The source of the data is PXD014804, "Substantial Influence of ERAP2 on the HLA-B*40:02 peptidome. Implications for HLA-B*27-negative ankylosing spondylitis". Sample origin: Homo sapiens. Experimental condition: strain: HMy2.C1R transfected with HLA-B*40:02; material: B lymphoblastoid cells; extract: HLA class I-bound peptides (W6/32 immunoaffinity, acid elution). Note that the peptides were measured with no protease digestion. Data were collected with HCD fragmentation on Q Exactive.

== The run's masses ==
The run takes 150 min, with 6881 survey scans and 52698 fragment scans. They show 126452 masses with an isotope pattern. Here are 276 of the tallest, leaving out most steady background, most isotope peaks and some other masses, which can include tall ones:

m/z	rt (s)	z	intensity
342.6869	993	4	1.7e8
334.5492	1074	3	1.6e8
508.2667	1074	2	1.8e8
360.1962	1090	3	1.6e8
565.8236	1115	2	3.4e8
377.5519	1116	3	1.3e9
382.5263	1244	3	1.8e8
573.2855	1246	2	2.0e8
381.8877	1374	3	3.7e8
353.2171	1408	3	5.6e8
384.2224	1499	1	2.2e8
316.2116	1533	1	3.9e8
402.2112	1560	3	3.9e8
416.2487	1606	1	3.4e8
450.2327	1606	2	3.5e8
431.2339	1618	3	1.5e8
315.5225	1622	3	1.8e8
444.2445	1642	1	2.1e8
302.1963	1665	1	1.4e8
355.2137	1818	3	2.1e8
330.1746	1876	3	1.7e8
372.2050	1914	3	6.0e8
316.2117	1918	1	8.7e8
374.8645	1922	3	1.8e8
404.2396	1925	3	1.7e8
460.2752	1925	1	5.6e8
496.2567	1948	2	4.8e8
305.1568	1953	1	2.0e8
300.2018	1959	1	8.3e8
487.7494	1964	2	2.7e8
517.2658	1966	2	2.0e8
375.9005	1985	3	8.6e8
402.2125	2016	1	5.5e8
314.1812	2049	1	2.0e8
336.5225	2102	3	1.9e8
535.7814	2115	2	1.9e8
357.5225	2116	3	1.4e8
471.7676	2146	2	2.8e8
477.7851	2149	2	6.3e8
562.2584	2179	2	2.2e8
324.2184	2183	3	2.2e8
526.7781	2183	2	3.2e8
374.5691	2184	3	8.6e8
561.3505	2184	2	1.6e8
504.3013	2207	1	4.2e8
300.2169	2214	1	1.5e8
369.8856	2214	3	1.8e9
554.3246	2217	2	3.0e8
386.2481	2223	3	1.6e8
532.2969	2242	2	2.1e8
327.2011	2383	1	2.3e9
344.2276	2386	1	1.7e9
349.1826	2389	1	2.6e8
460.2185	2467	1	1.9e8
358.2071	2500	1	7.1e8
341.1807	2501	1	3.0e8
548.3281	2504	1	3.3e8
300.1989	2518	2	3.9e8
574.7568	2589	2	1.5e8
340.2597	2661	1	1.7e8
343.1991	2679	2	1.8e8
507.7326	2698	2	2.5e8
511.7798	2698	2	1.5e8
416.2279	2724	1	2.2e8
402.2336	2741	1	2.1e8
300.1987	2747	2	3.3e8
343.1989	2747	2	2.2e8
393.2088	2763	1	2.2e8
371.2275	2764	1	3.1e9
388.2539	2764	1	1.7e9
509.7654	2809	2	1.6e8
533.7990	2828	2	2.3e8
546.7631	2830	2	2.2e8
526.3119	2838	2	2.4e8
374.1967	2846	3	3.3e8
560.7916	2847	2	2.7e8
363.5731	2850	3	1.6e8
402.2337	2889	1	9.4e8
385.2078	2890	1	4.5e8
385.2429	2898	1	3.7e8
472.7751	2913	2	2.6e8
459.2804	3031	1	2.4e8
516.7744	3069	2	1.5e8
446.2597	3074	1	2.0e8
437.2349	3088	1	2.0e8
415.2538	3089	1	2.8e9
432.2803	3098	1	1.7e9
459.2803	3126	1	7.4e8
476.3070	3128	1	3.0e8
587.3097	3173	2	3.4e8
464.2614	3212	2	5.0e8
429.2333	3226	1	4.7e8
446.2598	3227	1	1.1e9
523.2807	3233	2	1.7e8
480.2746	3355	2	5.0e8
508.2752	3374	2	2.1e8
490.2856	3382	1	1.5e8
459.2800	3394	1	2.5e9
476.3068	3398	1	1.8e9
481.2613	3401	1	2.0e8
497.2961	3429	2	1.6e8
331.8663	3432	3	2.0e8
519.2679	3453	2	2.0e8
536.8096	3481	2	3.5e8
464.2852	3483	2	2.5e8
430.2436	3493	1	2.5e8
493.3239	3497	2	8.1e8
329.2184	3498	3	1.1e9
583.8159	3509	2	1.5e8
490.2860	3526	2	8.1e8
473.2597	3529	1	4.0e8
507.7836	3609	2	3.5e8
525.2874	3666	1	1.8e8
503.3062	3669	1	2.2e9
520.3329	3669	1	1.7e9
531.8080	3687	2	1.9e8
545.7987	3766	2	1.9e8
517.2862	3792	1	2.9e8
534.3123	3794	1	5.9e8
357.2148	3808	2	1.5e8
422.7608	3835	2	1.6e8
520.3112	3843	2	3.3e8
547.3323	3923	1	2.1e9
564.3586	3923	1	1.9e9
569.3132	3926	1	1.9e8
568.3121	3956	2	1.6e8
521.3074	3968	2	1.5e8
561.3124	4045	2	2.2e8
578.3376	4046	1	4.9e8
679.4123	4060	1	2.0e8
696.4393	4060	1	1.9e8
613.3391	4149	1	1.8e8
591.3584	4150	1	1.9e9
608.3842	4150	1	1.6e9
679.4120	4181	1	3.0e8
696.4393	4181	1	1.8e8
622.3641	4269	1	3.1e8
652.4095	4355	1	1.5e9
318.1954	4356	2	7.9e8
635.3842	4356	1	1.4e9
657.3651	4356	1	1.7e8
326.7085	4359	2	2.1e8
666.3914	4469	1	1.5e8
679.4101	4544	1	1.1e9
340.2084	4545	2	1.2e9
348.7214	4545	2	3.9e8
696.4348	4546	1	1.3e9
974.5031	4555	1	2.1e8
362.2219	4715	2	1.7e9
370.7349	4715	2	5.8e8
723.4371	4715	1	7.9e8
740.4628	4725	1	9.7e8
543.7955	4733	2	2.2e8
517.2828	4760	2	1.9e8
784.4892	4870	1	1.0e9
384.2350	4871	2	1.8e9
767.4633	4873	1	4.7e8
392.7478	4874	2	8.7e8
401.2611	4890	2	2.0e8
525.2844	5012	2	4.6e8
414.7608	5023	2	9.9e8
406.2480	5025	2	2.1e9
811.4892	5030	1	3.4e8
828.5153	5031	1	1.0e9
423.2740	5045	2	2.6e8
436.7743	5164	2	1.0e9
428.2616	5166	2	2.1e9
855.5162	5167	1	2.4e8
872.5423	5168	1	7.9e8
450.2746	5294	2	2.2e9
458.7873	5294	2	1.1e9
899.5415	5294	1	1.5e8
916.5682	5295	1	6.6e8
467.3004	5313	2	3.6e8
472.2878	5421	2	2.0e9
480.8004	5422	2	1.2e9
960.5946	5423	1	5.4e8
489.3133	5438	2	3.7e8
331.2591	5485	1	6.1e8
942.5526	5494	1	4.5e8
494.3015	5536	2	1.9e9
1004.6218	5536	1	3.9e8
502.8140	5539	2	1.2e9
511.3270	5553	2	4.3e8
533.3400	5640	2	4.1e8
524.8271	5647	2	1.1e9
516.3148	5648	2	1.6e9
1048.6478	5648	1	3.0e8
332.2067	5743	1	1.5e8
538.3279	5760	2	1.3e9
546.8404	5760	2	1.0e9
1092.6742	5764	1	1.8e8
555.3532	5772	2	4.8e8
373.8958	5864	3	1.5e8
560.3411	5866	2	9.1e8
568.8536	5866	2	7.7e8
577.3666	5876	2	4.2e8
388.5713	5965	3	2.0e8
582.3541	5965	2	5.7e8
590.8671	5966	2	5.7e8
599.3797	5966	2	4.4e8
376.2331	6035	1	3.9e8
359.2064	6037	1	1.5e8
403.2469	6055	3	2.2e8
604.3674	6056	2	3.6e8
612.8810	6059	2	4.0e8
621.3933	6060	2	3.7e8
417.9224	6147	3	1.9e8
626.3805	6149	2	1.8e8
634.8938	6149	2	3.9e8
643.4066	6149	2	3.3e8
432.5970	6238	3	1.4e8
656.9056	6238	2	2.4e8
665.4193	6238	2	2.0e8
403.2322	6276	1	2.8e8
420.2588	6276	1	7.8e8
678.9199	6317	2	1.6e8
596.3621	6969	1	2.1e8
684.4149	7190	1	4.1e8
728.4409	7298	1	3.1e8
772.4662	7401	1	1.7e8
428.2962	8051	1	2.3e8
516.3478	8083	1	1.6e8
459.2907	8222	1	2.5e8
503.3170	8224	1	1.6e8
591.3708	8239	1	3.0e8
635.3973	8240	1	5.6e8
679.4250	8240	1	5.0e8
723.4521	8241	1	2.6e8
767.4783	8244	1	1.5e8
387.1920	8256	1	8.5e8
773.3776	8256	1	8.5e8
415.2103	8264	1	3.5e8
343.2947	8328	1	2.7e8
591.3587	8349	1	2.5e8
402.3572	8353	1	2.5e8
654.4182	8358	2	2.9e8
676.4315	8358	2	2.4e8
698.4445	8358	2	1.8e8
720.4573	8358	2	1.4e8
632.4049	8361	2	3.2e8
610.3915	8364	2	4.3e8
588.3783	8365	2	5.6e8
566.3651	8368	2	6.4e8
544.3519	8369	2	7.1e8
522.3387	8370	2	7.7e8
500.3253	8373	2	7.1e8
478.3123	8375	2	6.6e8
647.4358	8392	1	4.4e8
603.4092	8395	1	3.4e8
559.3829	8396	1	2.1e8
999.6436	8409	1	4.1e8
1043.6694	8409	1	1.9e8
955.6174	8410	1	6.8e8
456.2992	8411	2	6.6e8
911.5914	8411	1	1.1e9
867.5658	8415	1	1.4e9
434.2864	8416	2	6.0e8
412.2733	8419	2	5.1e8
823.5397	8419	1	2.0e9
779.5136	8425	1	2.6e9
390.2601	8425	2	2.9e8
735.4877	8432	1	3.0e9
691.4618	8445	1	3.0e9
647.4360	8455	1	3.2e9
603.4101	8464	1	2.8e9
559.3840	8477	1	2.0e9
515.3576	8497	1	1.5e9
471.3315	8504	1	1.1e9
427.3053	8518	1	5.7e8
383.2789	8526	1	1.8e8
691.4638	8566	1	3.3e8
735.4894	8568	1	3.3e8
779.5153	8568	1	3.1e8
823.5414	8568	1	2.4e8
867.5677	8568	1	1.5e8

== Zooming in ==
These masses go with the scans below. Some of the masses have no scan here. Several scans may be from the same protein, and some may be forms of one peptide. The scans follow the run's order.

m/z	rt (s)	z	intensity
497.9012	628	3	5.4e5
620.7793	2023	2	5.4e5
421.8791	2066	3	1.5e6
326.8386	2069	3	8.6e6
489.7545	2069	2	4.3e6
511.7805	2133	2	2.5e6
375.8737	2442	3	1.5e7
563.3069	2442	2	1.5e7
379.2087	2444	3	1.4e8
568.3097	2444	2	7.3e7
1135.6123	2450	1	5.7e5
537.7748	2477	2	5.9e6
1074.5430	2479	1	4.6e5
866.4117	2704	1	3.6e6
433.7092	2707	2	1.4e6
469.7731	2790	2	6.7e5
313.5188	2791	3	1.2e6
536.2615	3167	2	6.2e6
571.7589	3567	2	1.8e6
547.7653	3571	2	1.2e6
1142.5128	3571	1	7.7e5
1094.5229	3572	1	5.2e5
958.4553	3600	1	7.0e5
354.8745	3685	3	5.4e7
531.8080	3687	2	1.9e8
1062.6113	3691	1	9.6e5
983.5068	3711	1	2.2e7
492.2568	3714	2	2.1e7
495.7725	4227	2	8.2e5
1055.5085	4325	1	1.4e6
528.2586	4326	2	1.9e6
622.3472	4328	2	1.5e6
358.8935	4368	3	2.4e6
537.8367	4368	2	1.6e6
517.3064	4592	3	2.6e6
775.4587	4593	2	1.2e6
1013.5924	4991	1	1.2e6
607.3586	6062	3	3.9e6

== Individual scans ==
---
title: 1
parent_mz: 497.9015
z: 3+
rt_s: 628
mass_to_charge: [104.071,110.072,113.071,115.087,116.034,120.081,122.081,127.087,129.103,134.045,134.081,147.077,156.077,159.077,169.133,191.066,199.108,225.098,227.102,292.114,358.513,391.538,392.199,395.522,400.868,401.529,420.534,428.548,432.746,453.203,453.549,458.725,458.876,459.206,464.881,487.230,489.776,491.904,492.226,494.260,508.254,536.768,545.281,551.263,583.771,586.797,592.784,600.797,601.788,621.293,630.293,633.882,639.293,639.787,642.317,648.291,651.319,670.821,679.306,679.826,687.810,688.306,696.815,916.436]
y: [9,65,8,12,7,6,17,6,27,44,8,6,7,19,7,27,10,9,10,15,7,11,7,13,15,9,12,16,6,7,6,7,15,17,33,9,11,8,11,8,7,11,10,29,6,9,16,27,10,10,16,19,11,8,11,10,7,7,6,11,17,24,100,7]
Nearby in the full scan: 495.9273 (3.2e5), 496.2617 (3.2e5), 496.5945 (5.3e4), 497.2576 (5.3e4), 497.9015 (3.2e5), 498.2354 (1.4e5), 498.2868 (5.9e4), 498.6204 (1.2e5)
Fragment ions: 134.045 y1 +D | 191.066 y2 +G | 292.114 y3 +T | 583.771 y11(2+) | 648.291 y12(2+) +E | 696.815 y13(2+) +P | 464.881 y13(3+) | 508.254 b9(2+) | 536.768 b10(2+) +G | 600.797 b11(2+) +Q | 651.319 b12(2+) +T | 679.826 b13(2+) +G | 116.034 y1-18 | 687.810 y13-18(2+) | 688.306 y13-17(2+) | 642.317 b12-18(2+) | 670.821 b13-18(2+) | 169.133 a2 | 491.904 prec-18(3+) | 492.226 prec-17(3+) | 159.077 int GT | 199.108 int PE-28 | 227.102 int PE | 110.072 imm(H)
Proposed peptides:
  VPERHGTTHGQTGD | firm, 99%
Protein: Filaggrin-2 (FLG2, Q5D862), a common contaminant

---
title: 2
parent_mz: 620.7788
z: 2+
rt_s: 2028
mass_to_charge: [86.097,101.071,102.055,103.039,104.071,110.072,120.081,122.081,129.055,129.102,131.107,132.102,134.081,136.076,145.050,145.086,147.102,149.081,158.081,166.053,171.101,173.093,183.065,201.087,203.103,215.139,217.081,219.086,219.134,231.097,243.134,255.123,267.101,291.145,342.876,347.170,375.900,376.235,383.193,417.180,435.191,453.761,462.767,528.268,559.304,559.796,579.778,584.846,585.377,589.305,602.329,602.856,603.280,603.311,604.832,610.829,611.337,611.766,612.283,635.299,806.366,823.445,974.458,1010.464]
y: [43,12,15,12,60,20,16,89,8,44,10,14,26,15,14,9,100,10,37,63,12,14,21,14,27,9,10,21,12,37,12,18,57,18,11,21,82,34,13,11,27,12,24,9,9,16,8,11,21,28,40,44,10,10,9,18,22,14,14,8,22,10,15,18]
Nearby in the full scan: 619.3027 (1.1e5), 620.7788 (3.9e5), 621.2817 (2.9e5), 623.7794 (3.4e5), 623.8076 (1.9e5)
Fragment ions: 166.053 y1 +M(+15.99) | 267.101 y2 +T | 435.191 y4 +PA | 1010.464 y9 | 231.097 b2 +TE | 635.299 b5 +FKE | 806.366 b7 +GN | 974.458 b9 +PA | 417.180 y4-18 | 203.103 a2 | 102.055 imm(E) | 120.081 imm(F)
Proposed peptides:
  TEFKEGNPATM(+15.99) | firm, 99%
Protein: Histone acetyltransferase KAT6B (KAT6B, Q8WYB5)

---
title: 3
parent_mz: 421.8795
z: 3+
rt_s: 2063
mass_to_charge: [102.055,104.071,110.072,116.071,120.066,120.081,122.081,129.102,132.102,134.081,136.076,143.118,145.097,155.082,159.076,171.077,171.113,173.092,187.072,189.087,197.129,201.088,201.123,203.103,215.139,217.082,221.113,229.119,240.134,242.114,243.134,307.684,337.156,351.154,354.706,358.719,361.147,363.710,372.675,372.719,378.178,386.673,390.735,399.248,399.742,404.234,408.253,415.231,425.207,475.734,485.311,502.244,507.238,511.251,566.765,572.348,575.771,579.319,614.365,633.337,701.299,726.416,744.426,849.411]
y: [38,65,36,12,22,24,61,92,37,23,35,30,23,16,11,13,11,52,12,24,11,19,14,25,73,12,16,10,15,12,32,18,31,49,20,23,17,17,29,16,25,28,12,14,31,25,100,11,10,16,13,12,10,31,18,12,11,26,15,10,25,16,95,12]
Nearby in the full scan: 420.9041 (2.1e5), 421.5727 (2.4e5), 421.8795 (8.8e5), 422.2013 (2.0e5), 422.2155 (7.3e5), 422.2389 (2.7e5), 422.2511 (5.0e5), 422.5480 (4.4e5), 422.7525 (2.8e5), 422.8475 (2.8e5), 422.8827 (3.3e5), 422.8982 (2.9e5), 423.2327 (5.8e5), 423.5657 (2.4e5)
Fragment ions: 120.066 y1 +T | 221.113 y2 +T | 633.337 y5 +HFK | 849.411 y7 +SE | 425.207 y7(2+) | 475.734 y8(2+) +T | 511.251 y9(2+) +A | 575.771 y10(2+) +E | 243.134 b2 +LE | 502.244 b5 +ATS | 102.055 y1-18 | 203.103 y2-18 | 566.765 y10-18(2+) | 215.139 a2 | 110.072 imm(H) | 120.081 imm(F)
Proposed peptides:
  LEATSEHFKTT | firm, 99%
Protein: Vesicle-associated membrane protein 8 (VAMP8, Q9BV40)

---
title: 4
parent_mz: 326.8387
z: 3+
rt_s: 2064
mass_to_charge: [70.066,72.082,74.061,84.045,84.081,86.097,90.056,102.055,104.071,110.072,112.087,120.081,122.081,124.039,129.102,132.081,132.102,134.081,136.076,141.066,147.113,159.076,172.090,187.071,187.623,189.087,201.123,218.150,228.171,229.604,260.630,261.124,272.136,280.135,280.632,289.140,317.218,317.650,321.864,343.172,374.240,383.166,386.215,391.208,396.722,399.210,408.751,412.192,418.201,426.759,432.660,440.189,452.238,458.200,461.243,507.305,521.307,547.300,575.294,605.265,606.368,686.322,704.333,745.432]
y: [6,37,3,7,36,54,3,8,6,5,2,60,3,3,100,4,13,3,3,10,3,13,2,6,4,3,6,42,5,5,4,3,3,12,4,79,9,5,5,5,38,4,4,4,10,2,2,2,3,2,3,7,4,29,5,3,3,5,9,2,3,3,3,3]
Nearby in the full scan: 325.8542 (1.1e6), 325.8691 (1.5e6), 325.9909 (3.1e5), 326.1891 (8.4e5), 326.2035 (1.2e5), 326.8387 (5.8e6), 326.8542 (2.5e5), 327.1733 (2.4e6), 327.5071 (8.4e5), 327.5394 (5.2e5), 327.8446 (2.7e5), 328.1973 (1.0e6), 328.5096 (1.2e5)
Fragment ions: 90.056 y1 +A | 218.150 y2 +K | 317.218 y3 +V | 374.240 y4 +G | 187.623 y4(2+) | 521.307 y5 +F | 396.722 y7(2+) +RD | 461.243 y8(2+) +E | 187.071 b2 +GE | 343.172 b3 +R | 172.090 b3(2+) | 458.200 b4 +D | 229.604 b4(2+) | 605.265 b5 +F | 201.123 y2-17 | 452.238 y8-18(2+) | 440.189 b4-18 | 159.076 a2 | 72.082 imm(V) | 84.045 imm(E-18) | 84.081 imm(K-17) | 102.055 imm(E) | 112.087 imm(R-17) | 120.081 imm(F)
Proposed peptides:
  GERDFGVKA | firm, 99%
Protein: Adenosine deaminase (ADA, P00813)

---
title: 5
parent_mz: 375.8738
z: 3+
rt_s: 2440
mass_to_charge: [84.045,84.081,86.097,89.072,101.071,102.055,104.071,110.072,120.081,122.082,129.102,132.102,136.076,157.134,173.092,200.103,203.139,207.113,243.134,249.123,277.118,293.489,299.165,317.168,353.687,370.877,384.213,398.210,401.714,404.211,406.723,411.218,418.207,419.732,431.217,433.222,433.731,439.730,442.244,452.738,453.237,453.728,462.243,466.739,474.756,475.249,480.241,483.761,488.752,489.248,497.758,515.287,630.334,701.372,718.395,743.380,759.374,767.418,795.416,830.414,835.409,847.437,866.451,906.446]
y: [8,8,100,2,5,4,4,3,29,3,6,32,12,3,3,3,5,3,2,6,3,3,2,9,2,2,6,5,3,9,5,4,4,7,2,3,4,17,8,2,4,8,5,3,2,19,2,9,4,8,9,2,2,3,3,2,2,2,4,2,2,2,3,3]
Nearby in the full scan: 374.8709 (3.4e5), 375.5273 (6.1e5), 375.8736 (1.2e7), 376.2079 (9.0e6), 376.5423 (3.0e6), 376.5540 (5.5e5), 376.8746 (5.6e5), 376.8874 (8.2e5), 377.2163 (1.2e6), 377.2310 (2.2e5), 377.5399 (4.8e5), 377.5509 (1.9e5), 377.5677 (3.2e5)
Fragment ions: 132.102 y1 +I | 203.139 y2 +A | 277.118 b2 +FE | 433.222 b3 +R | 795.416 b6 +KYA | 398.210 b6(2+) | 462.243 b7(2+) +Q | 497.758 b8(2+) +A | 353.687 b5-18(2+) | 906.446 b7-17 | 453.237 b7-18(2+) | 453.728 b7-17(2+) | 488.752 b8-18(2+) | 489.248 b8-17(2+) | 249.123 a2 | 767.418 a6 | 200.103 int AQ | 84.045 imm(E-18) | 84.081 imm(K-17) | 86.097 imm(L/I) | 101.071 imm(Q) | 102.055 imm(E) | 120.081 imm(F) | 136.076 imm(Y)
Proposed peptides:
  FERKYAQAI | firm, 98%
Protein: General transcription factor II-I (GTF2I, P78347)

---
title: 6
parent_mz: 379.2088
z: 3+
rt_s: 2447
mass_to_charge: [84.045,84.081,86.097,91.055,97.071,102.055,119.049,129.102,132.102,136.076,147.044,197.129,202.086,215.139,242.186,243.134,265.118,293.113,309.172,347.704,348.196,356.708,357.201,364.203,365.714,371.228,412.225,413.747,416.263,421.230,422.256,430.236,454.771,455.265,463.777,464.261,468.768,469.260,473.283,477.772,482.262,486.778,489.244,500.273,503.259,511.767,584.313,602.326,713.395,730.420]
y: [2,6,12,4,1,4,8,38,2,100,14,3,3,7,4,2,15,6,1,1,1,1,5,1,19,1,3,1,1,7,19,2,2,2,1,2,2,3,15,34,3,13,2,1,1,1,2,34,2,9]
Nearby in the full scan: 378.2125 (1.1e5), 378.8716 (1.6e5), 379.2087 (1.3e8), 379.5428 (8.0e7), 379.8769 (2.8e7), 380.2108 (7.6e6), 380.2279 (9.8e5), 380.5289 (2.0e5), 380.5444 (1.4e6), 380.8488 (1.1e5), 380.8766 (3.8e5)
Fragment ions: 132.102 y1 +I | 416.263 y3 +RQ | 473.283 y4 +G | 602.326 y5 +E | 730.420 y6 +K | 365.714 y6(2+) | 422.256 y7(2+) +L | 486.778 y8(2+) +E | 293.113 b2 +YE | 243.134 y2-17 | 584.313 y5-18 | 713.395 y6-17 | 356.708 y6-18(2+) | 357.201 y6-17(2+) | 413.747 y7-17(2+) | 477.772 y8-18(2+) | 265.118 a2 | 242.186 int LK | 371.228 int ELK | 500.273 int ELKE | 84.045 imm(E-18) | 84.081 imm(K-17) | 86.097 imm(L/I) | 102.055 imm(E) | 136.076 imm(Y)
Proposed peptides:
  YELKEGRQI | firm, 99%
Protein: Proteasome subunit beta type-3 (PSMB3, P49720)

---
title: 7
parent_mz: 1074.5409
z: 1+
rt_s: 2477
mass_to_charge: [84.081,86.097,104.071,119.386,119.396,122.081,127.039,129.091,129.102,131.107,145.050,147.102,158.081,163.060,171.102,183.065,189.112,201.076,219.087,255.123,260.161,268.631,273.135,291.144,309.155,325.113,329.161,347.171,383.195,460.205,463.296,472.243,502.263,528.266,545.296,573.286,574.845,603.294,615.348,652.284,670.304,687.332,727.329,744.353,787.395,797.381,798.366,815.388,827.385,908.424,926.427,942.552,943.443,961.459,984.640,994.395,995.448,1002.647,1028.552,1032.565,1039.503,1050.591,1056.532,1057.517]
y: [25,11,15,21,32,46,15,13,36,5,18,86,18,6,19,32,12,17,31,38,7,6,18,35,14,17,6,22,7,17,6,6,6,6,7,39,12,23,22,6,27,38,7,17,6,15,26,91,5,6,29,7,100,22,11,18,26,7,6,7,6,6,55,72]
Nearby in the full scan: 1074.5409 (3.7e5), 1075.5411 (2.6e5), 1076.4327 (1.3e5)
Fragment ions: 260.161 y2 +QI | 502.263 y5 +NGA | 615.348 y6 +L | 460.205 b4 | 573.286 b5 +L | 687.332 b6 +N | 744.353 b7 +G | 815.388 b8 +A | 943.443 b9 +Q | 670.304 b6-17 | 727.329 b7-17 | 797.381 b8-18 | 798.366 b8-17 | 926.427 b9-17 | 545.296 a5 | 787.395 a8 | 1056.532 prec-18 | 1057.517 prec-17 | 84.081 imm(K-17) | 86.097 imm(L/I)
Proposed peptides:
  KESDLNGAQI | firm, 99%
Protein: Lamin-B1 (LMNB1, P20700)

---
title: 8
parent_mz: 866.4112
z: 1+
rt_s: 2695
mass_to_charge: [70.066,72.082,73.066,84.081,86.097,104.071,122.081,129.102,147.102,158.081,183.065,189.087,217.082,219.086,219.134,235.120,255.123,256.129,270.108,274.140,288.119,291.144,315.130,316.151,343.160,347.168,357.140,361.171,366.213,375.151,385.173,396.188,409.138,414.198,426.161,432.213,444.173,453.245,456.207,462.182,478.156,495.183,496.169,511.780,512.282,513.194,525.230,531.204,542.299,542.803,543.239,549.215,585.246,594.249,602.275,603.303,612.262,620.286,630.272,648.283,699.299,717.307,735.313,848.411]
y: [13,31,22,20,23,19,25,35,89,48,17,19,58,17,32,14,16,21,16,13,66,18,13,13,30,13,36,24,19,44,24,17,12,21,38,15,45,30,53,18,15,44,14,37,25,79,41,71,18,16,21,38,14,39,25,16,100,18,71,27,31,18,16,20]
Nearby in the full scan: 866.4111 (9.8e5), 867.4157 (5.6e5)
Fragment ions: 219.134 y2 +SI | 217.082 b2 +SE | 288.119 b3 +A | 375.151 b4 +S | 462.182 b5 +S | 549.215 b6 +S | 648.283 b7 +V | 735.313 b8 +S | 357.140 b4-18 | 444.173 b5-18 | 531.204 b6-18 | 630.272 b7-18 | 717.307 b8-18 | 189.087 a2 | 620.286 a7 | 256.129 int SSV-18 | 274.140 int SSV | 361.171 int SSSV | 72.082 imm(V) | 86.097 imm(L/I)
Proposed peptides:
  SEASSSVSI | firm, 99%
Protein: Lamin-B1 (LMNB1, P20700)

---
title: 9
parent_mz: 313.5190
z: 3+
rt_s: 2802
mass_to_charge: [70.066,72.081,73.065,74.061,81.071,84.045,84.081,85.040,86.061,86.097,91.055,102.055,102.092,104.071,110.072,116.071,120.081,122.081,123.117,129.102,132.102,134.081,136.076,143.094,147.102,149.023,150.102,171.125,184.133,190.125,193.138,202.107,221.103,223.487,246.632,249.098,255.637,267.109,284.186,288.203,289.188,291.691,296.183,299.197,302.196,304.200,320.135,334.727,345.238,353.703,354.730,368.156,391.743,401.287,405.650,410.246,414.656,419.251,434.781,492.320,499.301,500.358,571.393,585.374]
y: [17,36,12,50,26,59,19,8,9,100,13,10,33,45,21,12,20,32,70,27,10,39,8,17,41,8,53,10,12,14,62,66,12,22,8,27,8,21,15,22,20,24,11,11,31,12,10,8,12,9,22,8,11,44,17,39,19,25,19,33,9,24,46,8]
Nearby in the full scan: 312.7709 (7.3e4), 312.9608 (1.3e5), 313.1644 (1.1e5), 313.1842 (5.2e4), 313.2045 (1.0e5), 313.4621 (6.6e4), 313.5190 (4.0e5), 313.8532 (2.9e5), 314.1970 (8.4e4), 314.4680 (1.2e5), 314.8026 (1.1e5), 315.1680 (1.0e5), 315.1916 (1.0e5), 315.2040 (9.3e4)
Fragment ions: 132.102 y1 +L | 288.203 y2 +R | 401.287 y3 +I | 500.358 y4 +V | 571.393 y5 +A | 354.730 y6(2+) +H | 419.251 y7(2+) +E | 368.156 b3 +TEH | 410.246 y7-18(2+) | 74.061 a1 | 72.081 imm(V) | 84.045 imm(E-18) | 86.097 imm(L/I) | 102.055 imm(E) | 110.072 imm(H)
Proposed peptides:
  TEHAVIRL | firm, 99%
Protein: Adenosine deaminase (ADA, P00813)

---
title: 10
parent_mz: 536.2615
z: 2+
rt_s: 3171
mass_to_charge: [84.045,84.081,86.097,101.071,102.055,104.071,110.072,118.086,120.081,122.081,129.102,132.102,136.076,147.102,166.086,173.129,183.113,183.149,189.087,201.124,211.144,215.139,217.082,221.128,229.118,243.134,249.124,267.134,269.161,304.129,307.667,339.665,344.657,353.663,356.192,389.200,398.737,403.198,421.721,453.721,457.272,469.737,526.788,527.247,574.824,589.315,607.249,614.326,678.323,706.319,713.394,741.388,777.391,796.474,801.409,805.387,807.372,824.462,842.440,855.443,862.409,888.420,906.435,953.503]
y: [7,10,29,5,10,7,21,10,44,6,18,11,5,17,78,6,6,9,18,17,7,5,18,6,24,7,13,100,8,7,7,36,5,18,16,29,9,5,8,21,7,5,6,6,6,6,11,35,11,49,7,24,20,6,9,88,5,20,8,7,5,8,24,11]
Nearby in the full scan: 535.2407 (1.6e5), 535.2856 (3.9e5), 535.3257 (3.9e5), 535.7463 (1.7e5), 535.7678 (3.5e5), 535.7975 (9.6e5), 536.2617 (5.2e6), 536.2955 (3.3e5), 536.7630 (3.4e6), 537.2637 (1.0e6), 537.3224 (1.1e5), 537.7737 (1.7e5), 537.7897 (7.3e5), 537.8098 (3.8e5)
Fragment ions: 166.086 y1 +F | 267.134 y2 +T | 855.443 y7 | 217.082 b2 +SE | 607.249 b5 +SRM(+15.99) | 304.129 b5(2+) | 706.319 b6 +V | 353.663 b6(2+) | 805.387 b7 +V | 403.198 b7(2+) | 906.435 b8 +T | 453.721 b8(2+) | 249.124 y2-18 | 344.657 b6-18(2+) | 741.388 b7-64 | 842.440 b8-64 | 888.420 b8-18 | 189.087 a2 | 678.323 a6 | 777.391 a7 | 173.129 int VT-28 | 183.113 int VT-18 | 201.124 int VT | 84.045 imm(E-18) | 102.055 imm(E) | 120.081 imm(F)
Proposed peptides:
  SESRM(+15.99)VVTF | firm, 99%
Protein: General transcription factor II-I (GTF2I, P78347)

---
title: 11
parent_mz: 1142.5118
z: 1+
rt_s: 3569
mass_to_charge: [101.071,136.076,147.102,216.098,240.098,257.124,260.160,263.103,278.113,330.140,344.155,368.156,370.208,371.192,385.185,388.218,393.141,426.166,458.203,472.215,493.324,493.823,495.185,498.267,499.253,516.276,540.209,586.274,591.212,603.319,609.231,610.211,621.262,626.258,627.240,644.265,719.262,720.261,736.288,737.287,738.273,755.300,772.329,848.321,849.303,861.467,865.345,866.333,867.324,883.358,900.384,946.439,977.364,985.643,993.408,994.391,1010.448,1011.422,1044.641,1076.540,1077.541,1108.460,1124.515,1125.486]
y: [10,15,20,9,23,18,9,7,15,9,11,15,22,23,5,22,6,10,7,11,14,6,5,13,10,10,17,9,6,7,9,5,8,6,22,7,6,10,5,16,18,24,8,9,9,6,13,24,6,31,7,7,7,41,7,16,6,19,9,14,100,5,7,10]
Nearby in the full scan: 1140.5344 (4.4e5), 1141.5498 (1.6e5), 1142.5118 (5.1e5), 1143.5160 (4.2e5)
Fragment ions: 260.160 y2 +QL | 388.218 y3 +Q | 516.276 y4 +Q | 263.103 b2 +FD | 426.166 b3 +Y | 540.209 b4 +N | 627.240 b5 +S | 755.300 b6 +Q | 883.358 b7 +Q | 1011.422 b8 +Q | 370.208 y3-18 | 498.267 y4-18 | 499.253 y4-17 | 609.231 b5-18 | 610.211 b5-17 | 737.287 b6-18 | 738.273 b6-17 | 865.345 b7-18 | 866.333 b7-17 | 993.408 b8-18 | 994.391 b8-17 | 1125.486 prec-17 | 330.140 int NSQ | 344.155 int SQQ | 385.185 int QQQ | 393.141 int DYN | 472.215 int SQQQ | 101.071 imm(Q) | 136.076 imm(Y)
Proposed peptides:
  FDYNSQQQL | firm, 99%
Protein: Pumilio homolog 1 (PUM1, Q14671) (or a close relative)

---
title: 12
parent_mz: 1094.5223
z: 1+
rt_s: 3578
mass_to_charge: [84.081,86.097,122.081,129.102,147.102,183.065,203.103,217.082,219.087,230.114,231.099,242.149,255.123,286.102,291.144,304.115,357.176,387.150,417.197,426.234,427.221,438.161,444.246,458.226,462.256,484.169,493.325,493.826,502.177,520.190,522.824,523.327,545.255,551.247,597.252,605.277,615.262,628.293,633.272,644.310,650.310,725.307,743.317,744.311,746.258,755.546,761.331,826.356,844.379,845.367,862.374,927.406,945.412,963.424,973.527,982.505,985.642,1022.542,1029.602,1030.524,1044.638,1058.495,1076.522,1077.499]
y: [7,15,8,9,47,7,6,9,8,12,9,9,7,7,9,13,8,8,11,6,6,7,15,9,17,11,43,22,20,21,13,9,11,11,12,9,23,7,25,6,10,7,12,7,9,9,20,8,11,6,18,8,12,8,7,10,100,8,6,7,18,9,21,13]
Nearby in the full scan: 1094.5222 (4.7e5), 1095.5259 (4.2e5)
Fragment ions: 462.256 y4 | 217.082 b2 +SE | 304.115 b3 +S | 520.190 b5 +TD | 633.272 b6 +L | 761.331 b7 +Q | 862.374 b8 +T | 963.424 b9 +T | 444.246 y4-18 | 502.177 b5-18 | 615.262 b6-18 | 743.317 b7-18 | 744.311 b7-17 | 945.412 b9-18 | 605.277 a6 | 1077.499 prec-17 | 357.176 int DLQ | 417.197 int STDL | 458.226 int TDLQ | 86.097 imm(L/I)
Proposed peptides:
  SESTDLQTTL | firm, 99%
Protein: Serine/threonine-protein kinase ATR (ATR, Q13535)

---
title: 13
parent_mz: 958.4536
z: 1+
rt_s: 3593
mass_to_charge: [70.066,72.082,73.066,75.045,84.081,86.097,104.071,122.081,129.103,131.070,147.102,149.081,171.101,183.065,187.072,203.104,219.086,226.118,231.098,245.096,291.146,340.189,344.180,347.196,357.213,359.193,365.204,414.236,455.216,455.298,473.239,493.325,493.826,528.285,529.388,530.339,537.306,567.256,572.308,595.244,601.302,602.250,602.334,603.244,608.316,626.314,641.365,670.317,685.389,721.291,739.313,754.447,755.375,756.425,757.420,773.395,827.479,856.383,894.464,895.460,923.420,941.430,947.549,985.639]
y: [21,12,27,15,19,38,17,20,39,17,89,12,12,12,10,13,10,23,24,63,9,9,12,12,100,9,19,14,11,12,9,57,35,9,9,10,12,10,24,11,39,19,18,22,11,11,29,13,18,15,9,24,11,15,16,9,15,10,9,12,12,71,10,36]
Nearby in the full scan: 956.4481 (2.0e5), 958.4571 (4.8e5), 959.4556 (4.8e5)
Fragment ions: 357.213 y3 +PQL | 601.302 y5 +PM(+15.99) | 455.216 b4 | 602.250 b5 +M(+15.99) | 537.306 y5-64 | 941.430 prec-17 | 70.066 imm(P) | 86.097 imm(L/I)
Proposed peptides:
  LEDPM(+15.99)PQL | good, 90%
Protein: tRNA selenocysteine 1-associated protein 1 (TRNAU1AP, Q9NX07)

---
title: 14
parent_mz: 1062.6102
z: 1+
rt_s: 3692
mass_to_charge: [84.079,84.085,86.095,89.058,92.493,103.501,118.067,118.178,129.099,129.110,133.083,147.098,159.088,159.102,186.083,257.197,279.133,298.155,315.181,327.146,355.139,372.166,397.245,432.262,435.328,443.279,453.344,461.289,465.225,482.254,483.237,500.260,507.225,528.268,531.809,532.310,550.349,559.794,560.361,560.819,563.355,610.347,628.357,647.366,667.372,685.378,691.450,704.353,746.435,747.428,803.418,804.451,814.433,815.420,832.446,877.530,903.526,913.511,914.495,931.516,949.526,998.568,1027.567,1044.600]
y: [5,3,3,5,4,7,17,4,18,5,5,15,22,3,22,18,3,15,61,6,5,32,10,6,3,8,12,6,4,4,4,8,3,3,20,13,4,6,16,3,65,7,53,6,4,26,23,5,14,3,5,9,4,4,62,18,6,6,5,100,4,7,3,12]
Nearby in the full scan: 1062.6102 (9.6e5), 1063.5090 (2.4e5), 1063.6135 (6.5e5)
Fragment ions: 563.355 y5 | 691.450 y6 +K | 877.530 y7 +W | 372.166 b3 +GQW | 500.260 b4 +K | 628.357 b5 +K | 685.378 b6 +G | 832.446 b7 +F | 931.516 b8 +V | 482.254 b4-18 | 483.237 b4-17 | 610.347 b5-18 | 667.372 b6-18 | 814.433 b7-18 | 815.420 b7-17 | 913.511 b8-18 | 914.495 b8-17 | 804.451 a7 | 903.526 a8 | 1044.600 prec-18 | 257.197 int KK | 315.181 int WK | 432.262 int KGFV | 443.279 int WKK | 461.289 int KKGF | 86.095 imm(L/I)
Proposed peptides:
  GQWKKGFVL | firm, 99%
Protein: SERPINE1 mRNA-binding protein 1 (SERBP1, Q8NC51)

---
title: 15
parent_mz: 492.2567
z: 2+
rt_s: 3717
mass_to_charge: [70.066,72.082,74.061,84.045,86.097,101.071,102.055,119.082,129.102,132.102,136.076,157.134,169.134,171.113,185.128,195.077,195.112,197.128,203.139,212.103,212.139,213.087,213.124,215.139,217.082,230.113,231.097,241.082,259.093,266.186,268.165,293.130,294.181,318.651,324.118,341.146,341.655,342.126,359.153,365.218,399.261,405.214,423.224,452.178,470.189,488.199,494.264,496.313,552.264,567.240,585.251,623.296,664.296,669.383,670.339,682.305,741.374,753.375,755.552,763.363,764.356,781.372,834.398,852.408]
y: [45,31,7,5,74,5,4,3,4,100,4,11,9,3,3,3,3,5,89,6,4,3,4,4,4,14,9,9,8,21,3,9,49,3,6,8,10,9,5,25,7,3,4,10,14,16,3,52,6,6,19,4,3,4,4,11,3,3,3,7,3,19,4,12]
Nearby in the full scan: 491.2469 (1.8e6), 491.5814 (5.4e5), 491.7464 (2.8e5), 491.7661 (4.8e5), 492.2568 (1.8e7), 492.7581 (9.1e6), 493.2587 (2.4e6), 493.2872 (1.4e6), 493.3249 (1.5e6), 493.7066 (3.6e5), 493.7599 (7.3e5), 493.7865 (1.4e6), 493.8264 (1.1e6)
Fragment ions: 132.102 y1 +L | 203.139 y2 +A | 399.261 y4 +PV | 496.313 y5 +P | 259.093 b2 +EE | 488.199 b4 +TQ | 585.251 b5 +P | 682.305 b6 +P | 781.372 b7 +V | 852.408 b8 +A | 185.128 y2-18 | 241.082 b2-18 | 342.126 b3-18 | 470.189 b4-18 | 567.240 b5-18 | 664.296 b6-18 | 763.363 b7-18 | 834.398 b8-18 | 102.055 a1 | 231.097 a2 | 753.375 a7 | 169.134 int PV-28 | 171.113 int VA | 195.112 int PP | 197.128 int PV | 212.103 int TQ-18 | 230.113 int TQ | 268.165 int PVA | 294.181 int PPV | 341.146 int ETQ-18 | 359.153 int ETQ | 365.218 int PPVA | 70.066 imm(P) | 72.082 imm(V) | 74.061 imm(T) | 84.045 imm(E-18) | 86.097 imm(L/I) | 101.071 imm(Q)
Proposed peptides:
  EETQPPVAL | firm, 99%
Protein: SERPINE1 mRNA-binding protein 1 (SERBP1, Q8NC51)

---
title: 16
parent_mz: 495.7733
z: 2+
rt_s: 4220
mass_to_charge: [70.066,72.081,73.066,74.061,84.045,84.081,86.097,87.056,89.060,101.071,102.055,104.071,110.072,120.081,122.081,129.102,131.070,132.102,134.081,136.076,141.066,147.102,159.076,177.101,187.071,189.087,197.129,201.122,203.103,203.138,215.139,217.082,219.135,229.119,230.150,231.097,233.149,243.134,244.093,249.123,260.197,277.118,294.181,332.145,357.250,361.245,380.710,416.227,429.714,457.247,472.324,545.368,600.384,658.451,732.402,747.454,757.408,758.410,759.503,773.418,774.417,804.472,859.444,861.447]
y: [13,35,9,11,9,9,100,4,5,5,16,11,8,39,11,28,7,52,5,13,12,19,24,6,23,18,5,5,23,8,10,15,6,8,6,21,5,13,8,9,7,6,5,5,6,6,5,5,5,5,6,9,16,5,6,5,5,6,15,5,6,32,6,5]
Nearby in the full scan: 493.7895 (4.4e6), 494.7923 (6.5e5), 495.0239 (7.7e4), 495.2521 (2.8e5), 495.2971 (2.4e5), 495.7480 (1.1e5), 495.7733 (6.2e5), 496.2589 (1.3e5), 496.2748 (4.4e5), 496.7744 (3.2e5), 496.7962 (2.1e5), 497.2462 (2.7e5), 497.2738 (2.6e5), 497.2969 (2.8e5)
Fragment ions: 132.102 y1 +L | 203.138 y2 +A | 472.324 y4 +RL | 600.384 y5 +Q | 747.454 y6 +F | 804.472 y7 +G | 187.071 b2 +GE | 244.093 b3 +G | 859.444 b8 | 159.076 a2 | 84.045 imm(E-18) | 86.097 imm(L/I) | 101.071 imm(Q) | 102.055 imm(E) | 120.081 imm(F)
Proposed peptides:
  GEGFQRLAL | firm, 99%
Protein: Sialidase-3 (NEU3, Q9UQ49)

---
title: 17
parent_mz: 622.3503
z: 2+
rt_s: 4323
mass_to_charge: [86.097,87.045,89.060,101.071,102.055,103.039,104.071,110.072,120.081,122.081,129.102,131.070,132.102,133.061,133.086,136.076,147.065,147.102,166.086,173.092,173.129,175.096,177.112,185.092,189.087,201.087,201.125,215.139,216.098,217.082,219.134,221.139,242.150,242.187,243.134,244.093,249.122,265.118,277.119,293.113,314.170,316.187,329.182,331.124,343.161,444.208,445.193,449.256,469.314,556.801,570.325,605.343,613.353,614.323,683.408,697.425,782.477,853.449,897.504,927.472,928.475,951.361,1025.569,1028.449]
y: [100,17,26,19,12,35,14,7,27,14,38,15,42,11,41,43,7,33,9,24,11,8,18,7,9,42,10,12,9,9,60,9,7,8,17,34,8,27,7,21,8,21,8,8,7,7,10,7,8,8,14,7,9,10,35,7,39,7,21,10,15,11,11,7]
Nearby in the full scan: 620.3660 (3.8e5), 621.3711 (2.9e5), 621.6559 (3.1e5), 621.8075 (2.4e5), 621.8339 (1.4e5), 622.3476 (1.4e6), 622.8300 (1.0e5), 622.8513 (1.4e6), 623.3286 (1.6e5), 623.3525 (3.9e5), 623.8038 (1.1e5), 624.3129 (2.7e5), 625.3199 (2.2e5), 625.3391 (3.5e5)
Fragment ions: 132.102 y1 +L | 219.134 y2 +S | 201.087 b2 +AE | 314.170 b3 +L | 570.325 b5 +KQ | 683.408 b6 +I | 782.477 b7 +V | 897.504 b8 +D | 449.256 b8(2+) | 1025.569 b9 +Q | 556.801 b10(2+) +S | 201.125 y2-18 | 329.182 y3-18 | 444.208 y4-18 | 445.193 y4-17 | 173.092 a2 | 331.124 int DQS | 343.161 int VDQ | 469.314 int KQIV | 86.097 imm(L/I) | 101.071 imm(Q) | 102.055 imm(E)
Proposed peptides:
  AELKQIVDQSL | firm, 99%
Protein: BEN domain-containing protein 3 (BEND3, Q5T5X7)

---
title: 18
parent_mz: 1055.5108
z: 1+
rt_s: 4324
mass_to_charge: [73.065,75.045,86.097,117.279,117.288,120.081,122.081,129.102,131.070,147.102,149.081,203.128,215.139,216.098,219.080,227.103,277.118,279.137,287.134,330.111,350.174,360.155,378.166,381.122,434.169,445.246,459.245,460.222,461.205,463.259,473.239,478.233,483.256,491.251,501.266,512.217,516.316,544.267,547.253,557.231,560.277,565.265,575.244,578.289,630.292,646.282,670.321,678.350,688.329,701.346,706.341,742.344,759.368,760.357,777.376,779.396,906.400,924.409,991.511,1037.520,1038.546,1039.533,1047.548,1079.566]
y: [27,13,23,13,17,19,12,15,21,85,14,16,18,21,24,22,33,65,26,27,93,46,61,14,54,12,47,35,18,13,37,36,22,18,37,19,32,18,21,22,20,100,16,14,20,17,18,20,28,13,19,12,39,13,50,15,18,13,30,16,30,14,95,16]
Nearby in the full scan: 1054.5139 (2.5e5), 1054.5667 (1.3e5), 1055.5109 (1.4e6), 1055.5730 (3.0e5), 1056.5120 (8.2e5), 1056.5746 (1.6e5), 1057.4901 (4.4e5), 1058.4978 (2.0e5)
Fragment ions: 279.137 y2 +M(+15.99)L | 350.174 y3 +A | 478.233 y4 +Q | 565.265 y5 +S | 678.350 y6 +I | 779.396 y7 +T | 277.118 b2 +FE | 378.166 b3 +T | 491.251 b4 +I | 706.341 b6 +SQ | 777.376 b7 +A | 924.409 b8 +M(+15.99) | 215.139 y2-64 | 460.222 y4-18 | 461.205 y4-17 | 501.266 y5-64 | 547.253 y5-18 | 473.239 b4-18 | 560.277 b5-18 | 688.329 b6-18 | 759.368 b7-18 | 760.357 b7-17 | 906.400 b8-18 | 463.259 a4 | 991.511 prec-64 | 216.098 int SQ | 219.080 int AM(+15.99) | 287.134 int SQA | 434.169 int SQAM(+15.99) | 86.097 imm(L/I) | 120.081 imm(F)
Proposed peptides:
  FETISQAM(+15.99)L | firm, 99%
Protein: Proteasome subunit beta type-3 (PSMB3, P49720)

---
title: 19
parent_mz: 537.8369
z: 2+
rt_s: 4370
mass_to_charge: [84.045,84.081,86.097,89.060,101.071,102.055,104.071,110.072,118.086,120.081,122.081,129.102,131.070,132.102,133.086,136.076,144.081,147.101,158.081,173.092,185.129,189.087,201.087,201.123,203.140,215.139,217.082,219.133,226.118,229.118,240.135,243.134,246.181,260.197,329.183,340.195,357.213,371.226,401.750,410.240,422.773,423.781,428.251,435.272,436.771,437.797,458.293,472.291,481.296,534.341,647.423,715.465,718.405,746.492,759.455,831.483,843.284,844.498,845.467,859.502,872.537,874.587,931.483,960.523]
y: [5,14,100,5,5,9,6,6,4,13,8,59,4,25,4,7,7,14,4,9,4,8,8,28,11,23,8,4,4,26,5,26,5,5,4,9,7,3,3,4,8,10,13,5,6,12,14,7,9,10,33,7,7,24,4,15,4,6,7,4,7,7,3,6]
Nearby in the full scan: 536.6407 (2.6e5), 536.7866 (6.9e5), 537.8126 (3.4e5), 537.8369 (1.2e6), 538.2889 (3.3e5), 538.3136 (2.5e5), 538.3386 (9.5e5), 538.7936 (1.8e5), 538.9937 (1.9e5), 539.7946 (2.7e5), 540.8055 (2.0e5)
Fragment ions: 435.272 y3 +LRF | 534.341 y4 +V | 647.423 y5 +L | 746.492 y6 +V | 874.587 y7 +K | 437.797 y7(2+) | 201.087 b2 +AE | 329.183 b3 +K | 428.251 b4 +V | 410.240 b4-18 | 173.092 a2 | 357.213 int EKV | 84.045 imm(E-18) | 84.081 imm(K-17) | 86.097 imm(L/I) | 102.055 imm(E) | 120.081 imm(F)
Proposed peptides:
  AEKVLVLRF | firm, 99%
Protein: Thioredoxin-like protein 4B (TXNL4B, Q9NX01)

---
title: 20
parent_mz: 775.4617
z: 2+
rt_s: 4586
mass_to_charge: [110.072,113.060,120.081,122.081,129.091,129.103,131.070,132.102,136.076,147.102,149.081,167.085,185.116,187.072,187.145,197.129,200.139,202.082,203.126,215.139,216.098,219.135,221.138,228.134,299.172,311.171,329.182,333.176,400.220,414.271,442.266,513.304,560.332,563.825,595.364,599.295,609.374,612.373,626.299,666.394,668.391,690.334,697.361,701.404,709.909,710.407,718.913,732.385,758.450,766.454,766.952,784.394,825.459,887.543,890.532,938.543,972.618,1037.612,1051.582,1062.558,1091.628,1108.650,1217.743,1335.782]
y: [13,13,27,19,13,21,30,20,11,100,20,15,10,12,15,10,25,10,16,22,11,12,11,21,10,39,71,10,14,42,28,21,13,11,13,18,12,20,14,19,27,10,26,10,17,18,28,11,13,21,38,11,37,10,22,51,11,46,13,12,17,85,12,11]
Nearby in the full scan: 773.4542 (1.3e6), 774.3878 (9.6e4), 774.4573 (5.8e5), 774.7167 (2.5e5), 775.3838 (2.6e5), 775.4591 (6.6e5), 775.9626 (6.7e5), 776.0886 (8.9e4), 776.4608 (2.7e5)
Fragment ions: 132.102 y1 +L | 219.135 y2 +S | 333.176 y3 +N | 697.361 y6 +HNL | 825.459 y7 +K | 938.543 y8 +L | 1037.612 y9 +V | 1108.650 y10 +A | 1335.782 y12 +NI | 668.391 y12(2+) | 718.913 y13(2+) +T | 215.139 b2 +LT | 329.182 b3 +N | 442.266 b4 +I | 513.304 b5 +A | 612.373 b6 +V | 1217.743 b11 | 609.374 b11(2+) | 666.394 b12(2+) +N | 709.909 b13(2+) +S | 1091.628 y10-17 | 710.407 y13-17(2+) | 197.129 b2-18 | 311.171 b3-18 | 701.404 b13-17(2+) | 187.145 a2 | 414.271 a4 | 766.454 prec-18(2+) | 766.952 prec-17(2+) | 200.139 int NI-28 | 202.082 int NS | 216.098 int TN | 228.134 int NI | 299.172 int NIA | 400.220 int TNIA | 110.072 imm(H)
Proposed peptides:
  LTNIAVLKHNLNSL | good, 90%
Protein: HLA class II histocompatibility antigen, DQ alpha 1 chain (HLA-DQA1, P01909)

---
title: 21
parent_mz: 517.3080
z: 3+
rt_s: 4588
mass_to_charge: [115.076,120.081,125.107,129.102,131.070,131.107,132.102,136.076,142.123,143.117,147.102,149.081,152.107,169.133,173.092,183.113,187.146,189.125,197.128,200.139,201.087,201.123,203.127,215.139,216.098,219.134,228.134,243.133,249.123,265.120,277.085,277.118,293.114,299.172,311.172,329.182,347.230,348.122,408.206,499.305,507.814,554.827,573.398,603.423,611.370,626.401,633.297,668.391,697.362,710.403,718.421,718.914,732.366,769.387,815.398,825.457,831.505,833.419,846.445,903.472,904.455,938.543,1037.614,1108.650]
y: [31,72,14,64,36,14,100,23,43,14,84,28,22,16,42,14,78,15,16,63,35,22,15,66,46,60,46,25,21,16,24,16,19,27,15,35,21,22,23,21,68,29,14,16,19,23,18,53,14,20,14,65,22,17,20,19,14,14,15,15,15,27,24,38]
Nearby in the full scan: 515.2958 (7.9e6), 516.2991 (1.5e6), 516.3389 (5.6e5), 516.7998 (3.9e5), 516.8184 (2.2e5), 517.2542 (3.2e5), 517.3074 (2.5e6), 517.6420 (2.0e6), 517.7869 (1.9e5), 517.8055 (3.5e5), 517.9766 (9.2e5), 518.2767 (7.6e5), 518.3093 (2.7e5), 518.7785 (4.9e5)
Same neutral mass as scan 20, in a different charge state and at about the same time. Recurring here: scan 20's y2, y6, y7, y8, y9, y10, y12(2+) and y13(2+).
Fragment ions: 132.102 y1 +L | 219.134 y2 +S | 697.362 y6 | 825.457 y7 +K | 938.543 y8 +L | 1037.614 y9 +V | 1108.650 y10 +A | 554.827 y10(2+) | 611.370 y11(2+) +I | 668.391 y12(2+) +N | 718.914 y13(2+) +T | 215.139 b2 +LT | 329.182 b3 +N | 201.123 y2-18 | 710.403 y13-17(2+) | 197.128 b2-18 | 311.172 b3-18 | 187.146 a2 | 299.172 int NIA
Proposed peptides:
  LTNIAVLKHNLNSL | firm, 99%
Protein: HLA class II histocompatibility antigen, DQ alpha 1 chain (HLA-DQA1, P01909)

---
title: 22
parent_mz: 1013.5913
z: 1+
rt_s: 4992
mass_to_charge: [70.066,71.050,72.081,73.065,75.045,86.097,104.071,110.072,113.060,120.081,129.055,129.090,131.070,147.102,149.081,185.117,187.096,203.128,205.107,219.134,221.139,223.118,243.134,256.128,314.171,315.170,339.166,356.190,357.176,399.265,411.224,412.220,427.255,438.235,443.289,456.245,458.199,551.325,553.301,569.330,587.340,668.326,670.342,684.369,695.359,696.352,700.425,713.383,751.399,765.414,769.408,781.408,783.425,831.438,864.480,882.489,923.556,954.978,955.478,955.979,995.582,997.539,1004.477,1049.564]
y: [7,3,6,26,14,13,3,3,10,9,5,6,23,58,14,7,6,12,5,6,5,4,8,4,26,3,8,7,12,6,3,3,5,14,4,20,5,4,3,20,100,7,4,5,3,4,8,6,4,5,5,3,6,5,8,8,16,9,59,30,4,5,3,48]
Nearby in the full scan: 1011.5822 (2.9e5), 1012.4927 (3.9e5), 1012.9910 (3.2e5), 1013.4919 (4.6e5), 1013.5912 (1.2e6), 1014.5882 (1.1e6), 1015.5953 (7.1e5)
Fragment ions: 587.340 y6 | 700.425 y7 +L | 243.134 b2 +LE | 314.171 b3 +A | 427.255 b4 +L | 783.425 b8 | 882.489 b9 +V | 569.330 y6-18 | 765.414 b8-18 | 864.480 b9-18 | 995.582 prec-18 | 256.128 int PTG | 357.176 int PTGT | 411.224 int EALP | 456.245 int PTGTV | 70.066 imm(P) | 72.081 imm(V) | 86.097 imm(L/I)
Proposed peptides:
  LEALPTGTVL | good, 90%
  IEAINELLV | speculative, 5%
The evidence is split between these peptides.
Protein: Serine/threonine-protein kinase VRK3 (VRK3, Q8IV63)

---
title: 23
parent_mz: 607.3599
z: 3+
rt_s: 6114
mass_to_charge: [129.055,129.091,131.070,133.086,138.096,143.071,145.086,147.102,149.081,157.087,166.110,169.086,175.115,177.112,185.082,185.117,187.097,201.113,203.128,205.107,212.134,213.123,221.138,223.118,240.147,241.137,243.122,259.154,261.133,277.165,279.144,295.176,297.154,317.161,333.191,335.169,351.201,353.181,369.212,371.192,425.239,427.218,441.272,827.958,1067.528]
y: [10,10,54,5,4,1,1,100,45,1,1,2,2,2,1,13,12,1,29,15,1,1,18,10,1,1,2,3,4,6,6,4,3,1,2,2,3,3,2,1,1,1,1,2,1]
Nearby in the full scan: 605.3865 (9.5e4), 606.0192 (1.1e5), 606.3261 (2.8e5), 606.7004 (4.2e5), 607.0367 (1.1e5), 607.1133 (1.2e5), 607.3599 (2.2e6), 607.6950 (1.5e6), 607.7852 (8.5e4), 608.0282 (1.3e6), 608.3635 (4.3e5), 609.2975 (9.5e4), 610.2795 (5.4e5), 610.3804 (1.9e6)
Fragment ions: none made
Proposed peptides: no confident match

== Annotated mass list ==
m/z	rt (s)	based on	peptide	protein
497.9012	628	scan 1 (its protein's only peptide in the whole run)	VPERHGTTHGQTGD	FLG2, a contaminant (rests on one peptide)
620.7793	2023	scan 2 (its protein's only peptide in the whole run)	TEFKEGNPATM(+15.99)	KAT6B (rests on one peptide)
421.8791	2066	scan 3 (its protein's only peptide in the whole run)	LEATSEHFKTT	VAMP8 (rests on one peptide)
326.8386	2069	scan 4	GERDFGVKA	ADA
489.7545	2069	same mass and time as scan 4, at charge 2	GERDFGVKA	ADA
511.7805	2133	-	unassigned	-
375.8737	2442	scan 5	FERKYAQAI	GTF2I
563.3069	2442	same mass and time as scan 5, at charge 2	FERKYAQAI	GTF2I
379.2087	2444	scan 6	YELKEGRQI	PSMB3
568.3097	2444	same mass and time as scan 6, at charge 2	YELKEGRQI	PSMB3
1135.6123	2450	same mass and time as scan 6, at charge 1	YELKEGRQI	PSMB3
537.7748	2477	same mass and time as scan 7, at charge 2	KESDLNGAQI	LMNB1
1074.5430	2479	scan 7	KESDLNGAQI	LMNB1
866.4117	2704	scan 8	SEASSSVSI	LMNB1
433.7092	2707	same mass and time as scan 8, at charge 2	SEASSSVSI	LMNB1
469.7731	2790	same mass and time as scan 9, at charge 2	TEHAVIRL	ADA
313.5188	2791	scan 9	TEHAVIRL	ADA
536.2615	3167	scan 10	SESRM(+15.99)VVTF	GTF2I
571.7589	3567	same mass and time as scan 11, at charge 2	FDYNSQQQL	PUM1 (or a close relative)
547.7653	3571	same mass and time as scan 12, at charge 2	SESTDLQTTL	ATR
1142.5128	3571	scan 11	FDYNSQQQL	PUM1 (or a close relative)
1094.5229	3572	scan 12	SESTDLQTTL	ATR
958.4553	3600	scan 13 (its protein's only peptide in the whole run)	LEDPM(+15.99)PQL	TRNAU1AP (rests on one peptide)
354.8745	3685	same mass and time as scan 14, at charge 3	GQWKKGFVL	SERBP1
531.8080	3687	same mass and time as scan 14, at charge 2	GQWKKGFVL	SERBP1
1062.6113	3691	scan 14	GQWKKGFVL	SERBP1
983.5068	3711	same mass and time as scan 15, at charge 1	EETQPPVAL	SERBP1
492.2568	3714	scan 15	EETQPPVAL	SERBP1
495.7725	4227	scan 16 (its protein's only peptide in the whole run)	GEGFQRLAL	NEU3 (rests on one peptide)
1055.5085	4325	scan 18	FETISQAM(+15.99)L	PSMB3
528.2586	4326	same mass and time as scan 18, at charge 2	FETISQAM(+15.99)L	PSMB3
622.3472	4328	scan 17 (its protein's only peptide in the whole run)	AELKQIVDQSL	BEND3 (rests on one peptide)
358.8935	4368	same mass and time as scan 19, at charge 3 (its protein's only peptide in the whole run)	AEKVLVLRF	TXNL4B (rests on one peptide)
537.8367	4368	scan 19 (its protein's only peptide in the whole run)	AEKVLVLRF	TXNL4B (rests on one peptide)
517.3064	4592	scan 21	LTNIAVLKHNLNSL	HLA-DQA1
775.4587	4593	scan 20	LTNIAVLKHNLNSL	HLA-DQA1
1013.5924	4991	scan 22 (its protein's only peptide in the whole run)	LEALPTGTVL	VRK3 (rests on one peptide)
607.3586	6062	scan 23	unassigned	-

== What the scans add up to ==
- Scans 4 and 9: 2 peptides of Adenosine deaminase (ADA, P00813). These scans cover residues 140-148 and 276-283 of its 363 residues.
- Scans 5 and 10: 2 peptides of General transcription factor II-I (GTF2I, P78347). These scans cover residues 17-25 and 369-377 of its 998 residues.
- Scans 6 and 18: 2 peptides of Proteasome subunit beta type-3 (PSMB3, P49720). These scans cover residues 74-82 and 164-172 of its 205 residues.
- Scans 7 and 8: 2 peptides of Lamin-B1 (LMNB1, P20700). These scans cover residues 124-133 and 424-432 of its 586 residues.
- Scans 14 and 15: 2 peptides of SERPINE1 mRNA-binding protein 1 (SERBP1, Q8NC51). These scans cover residues 93-101 and 317-325 of its 408 residues.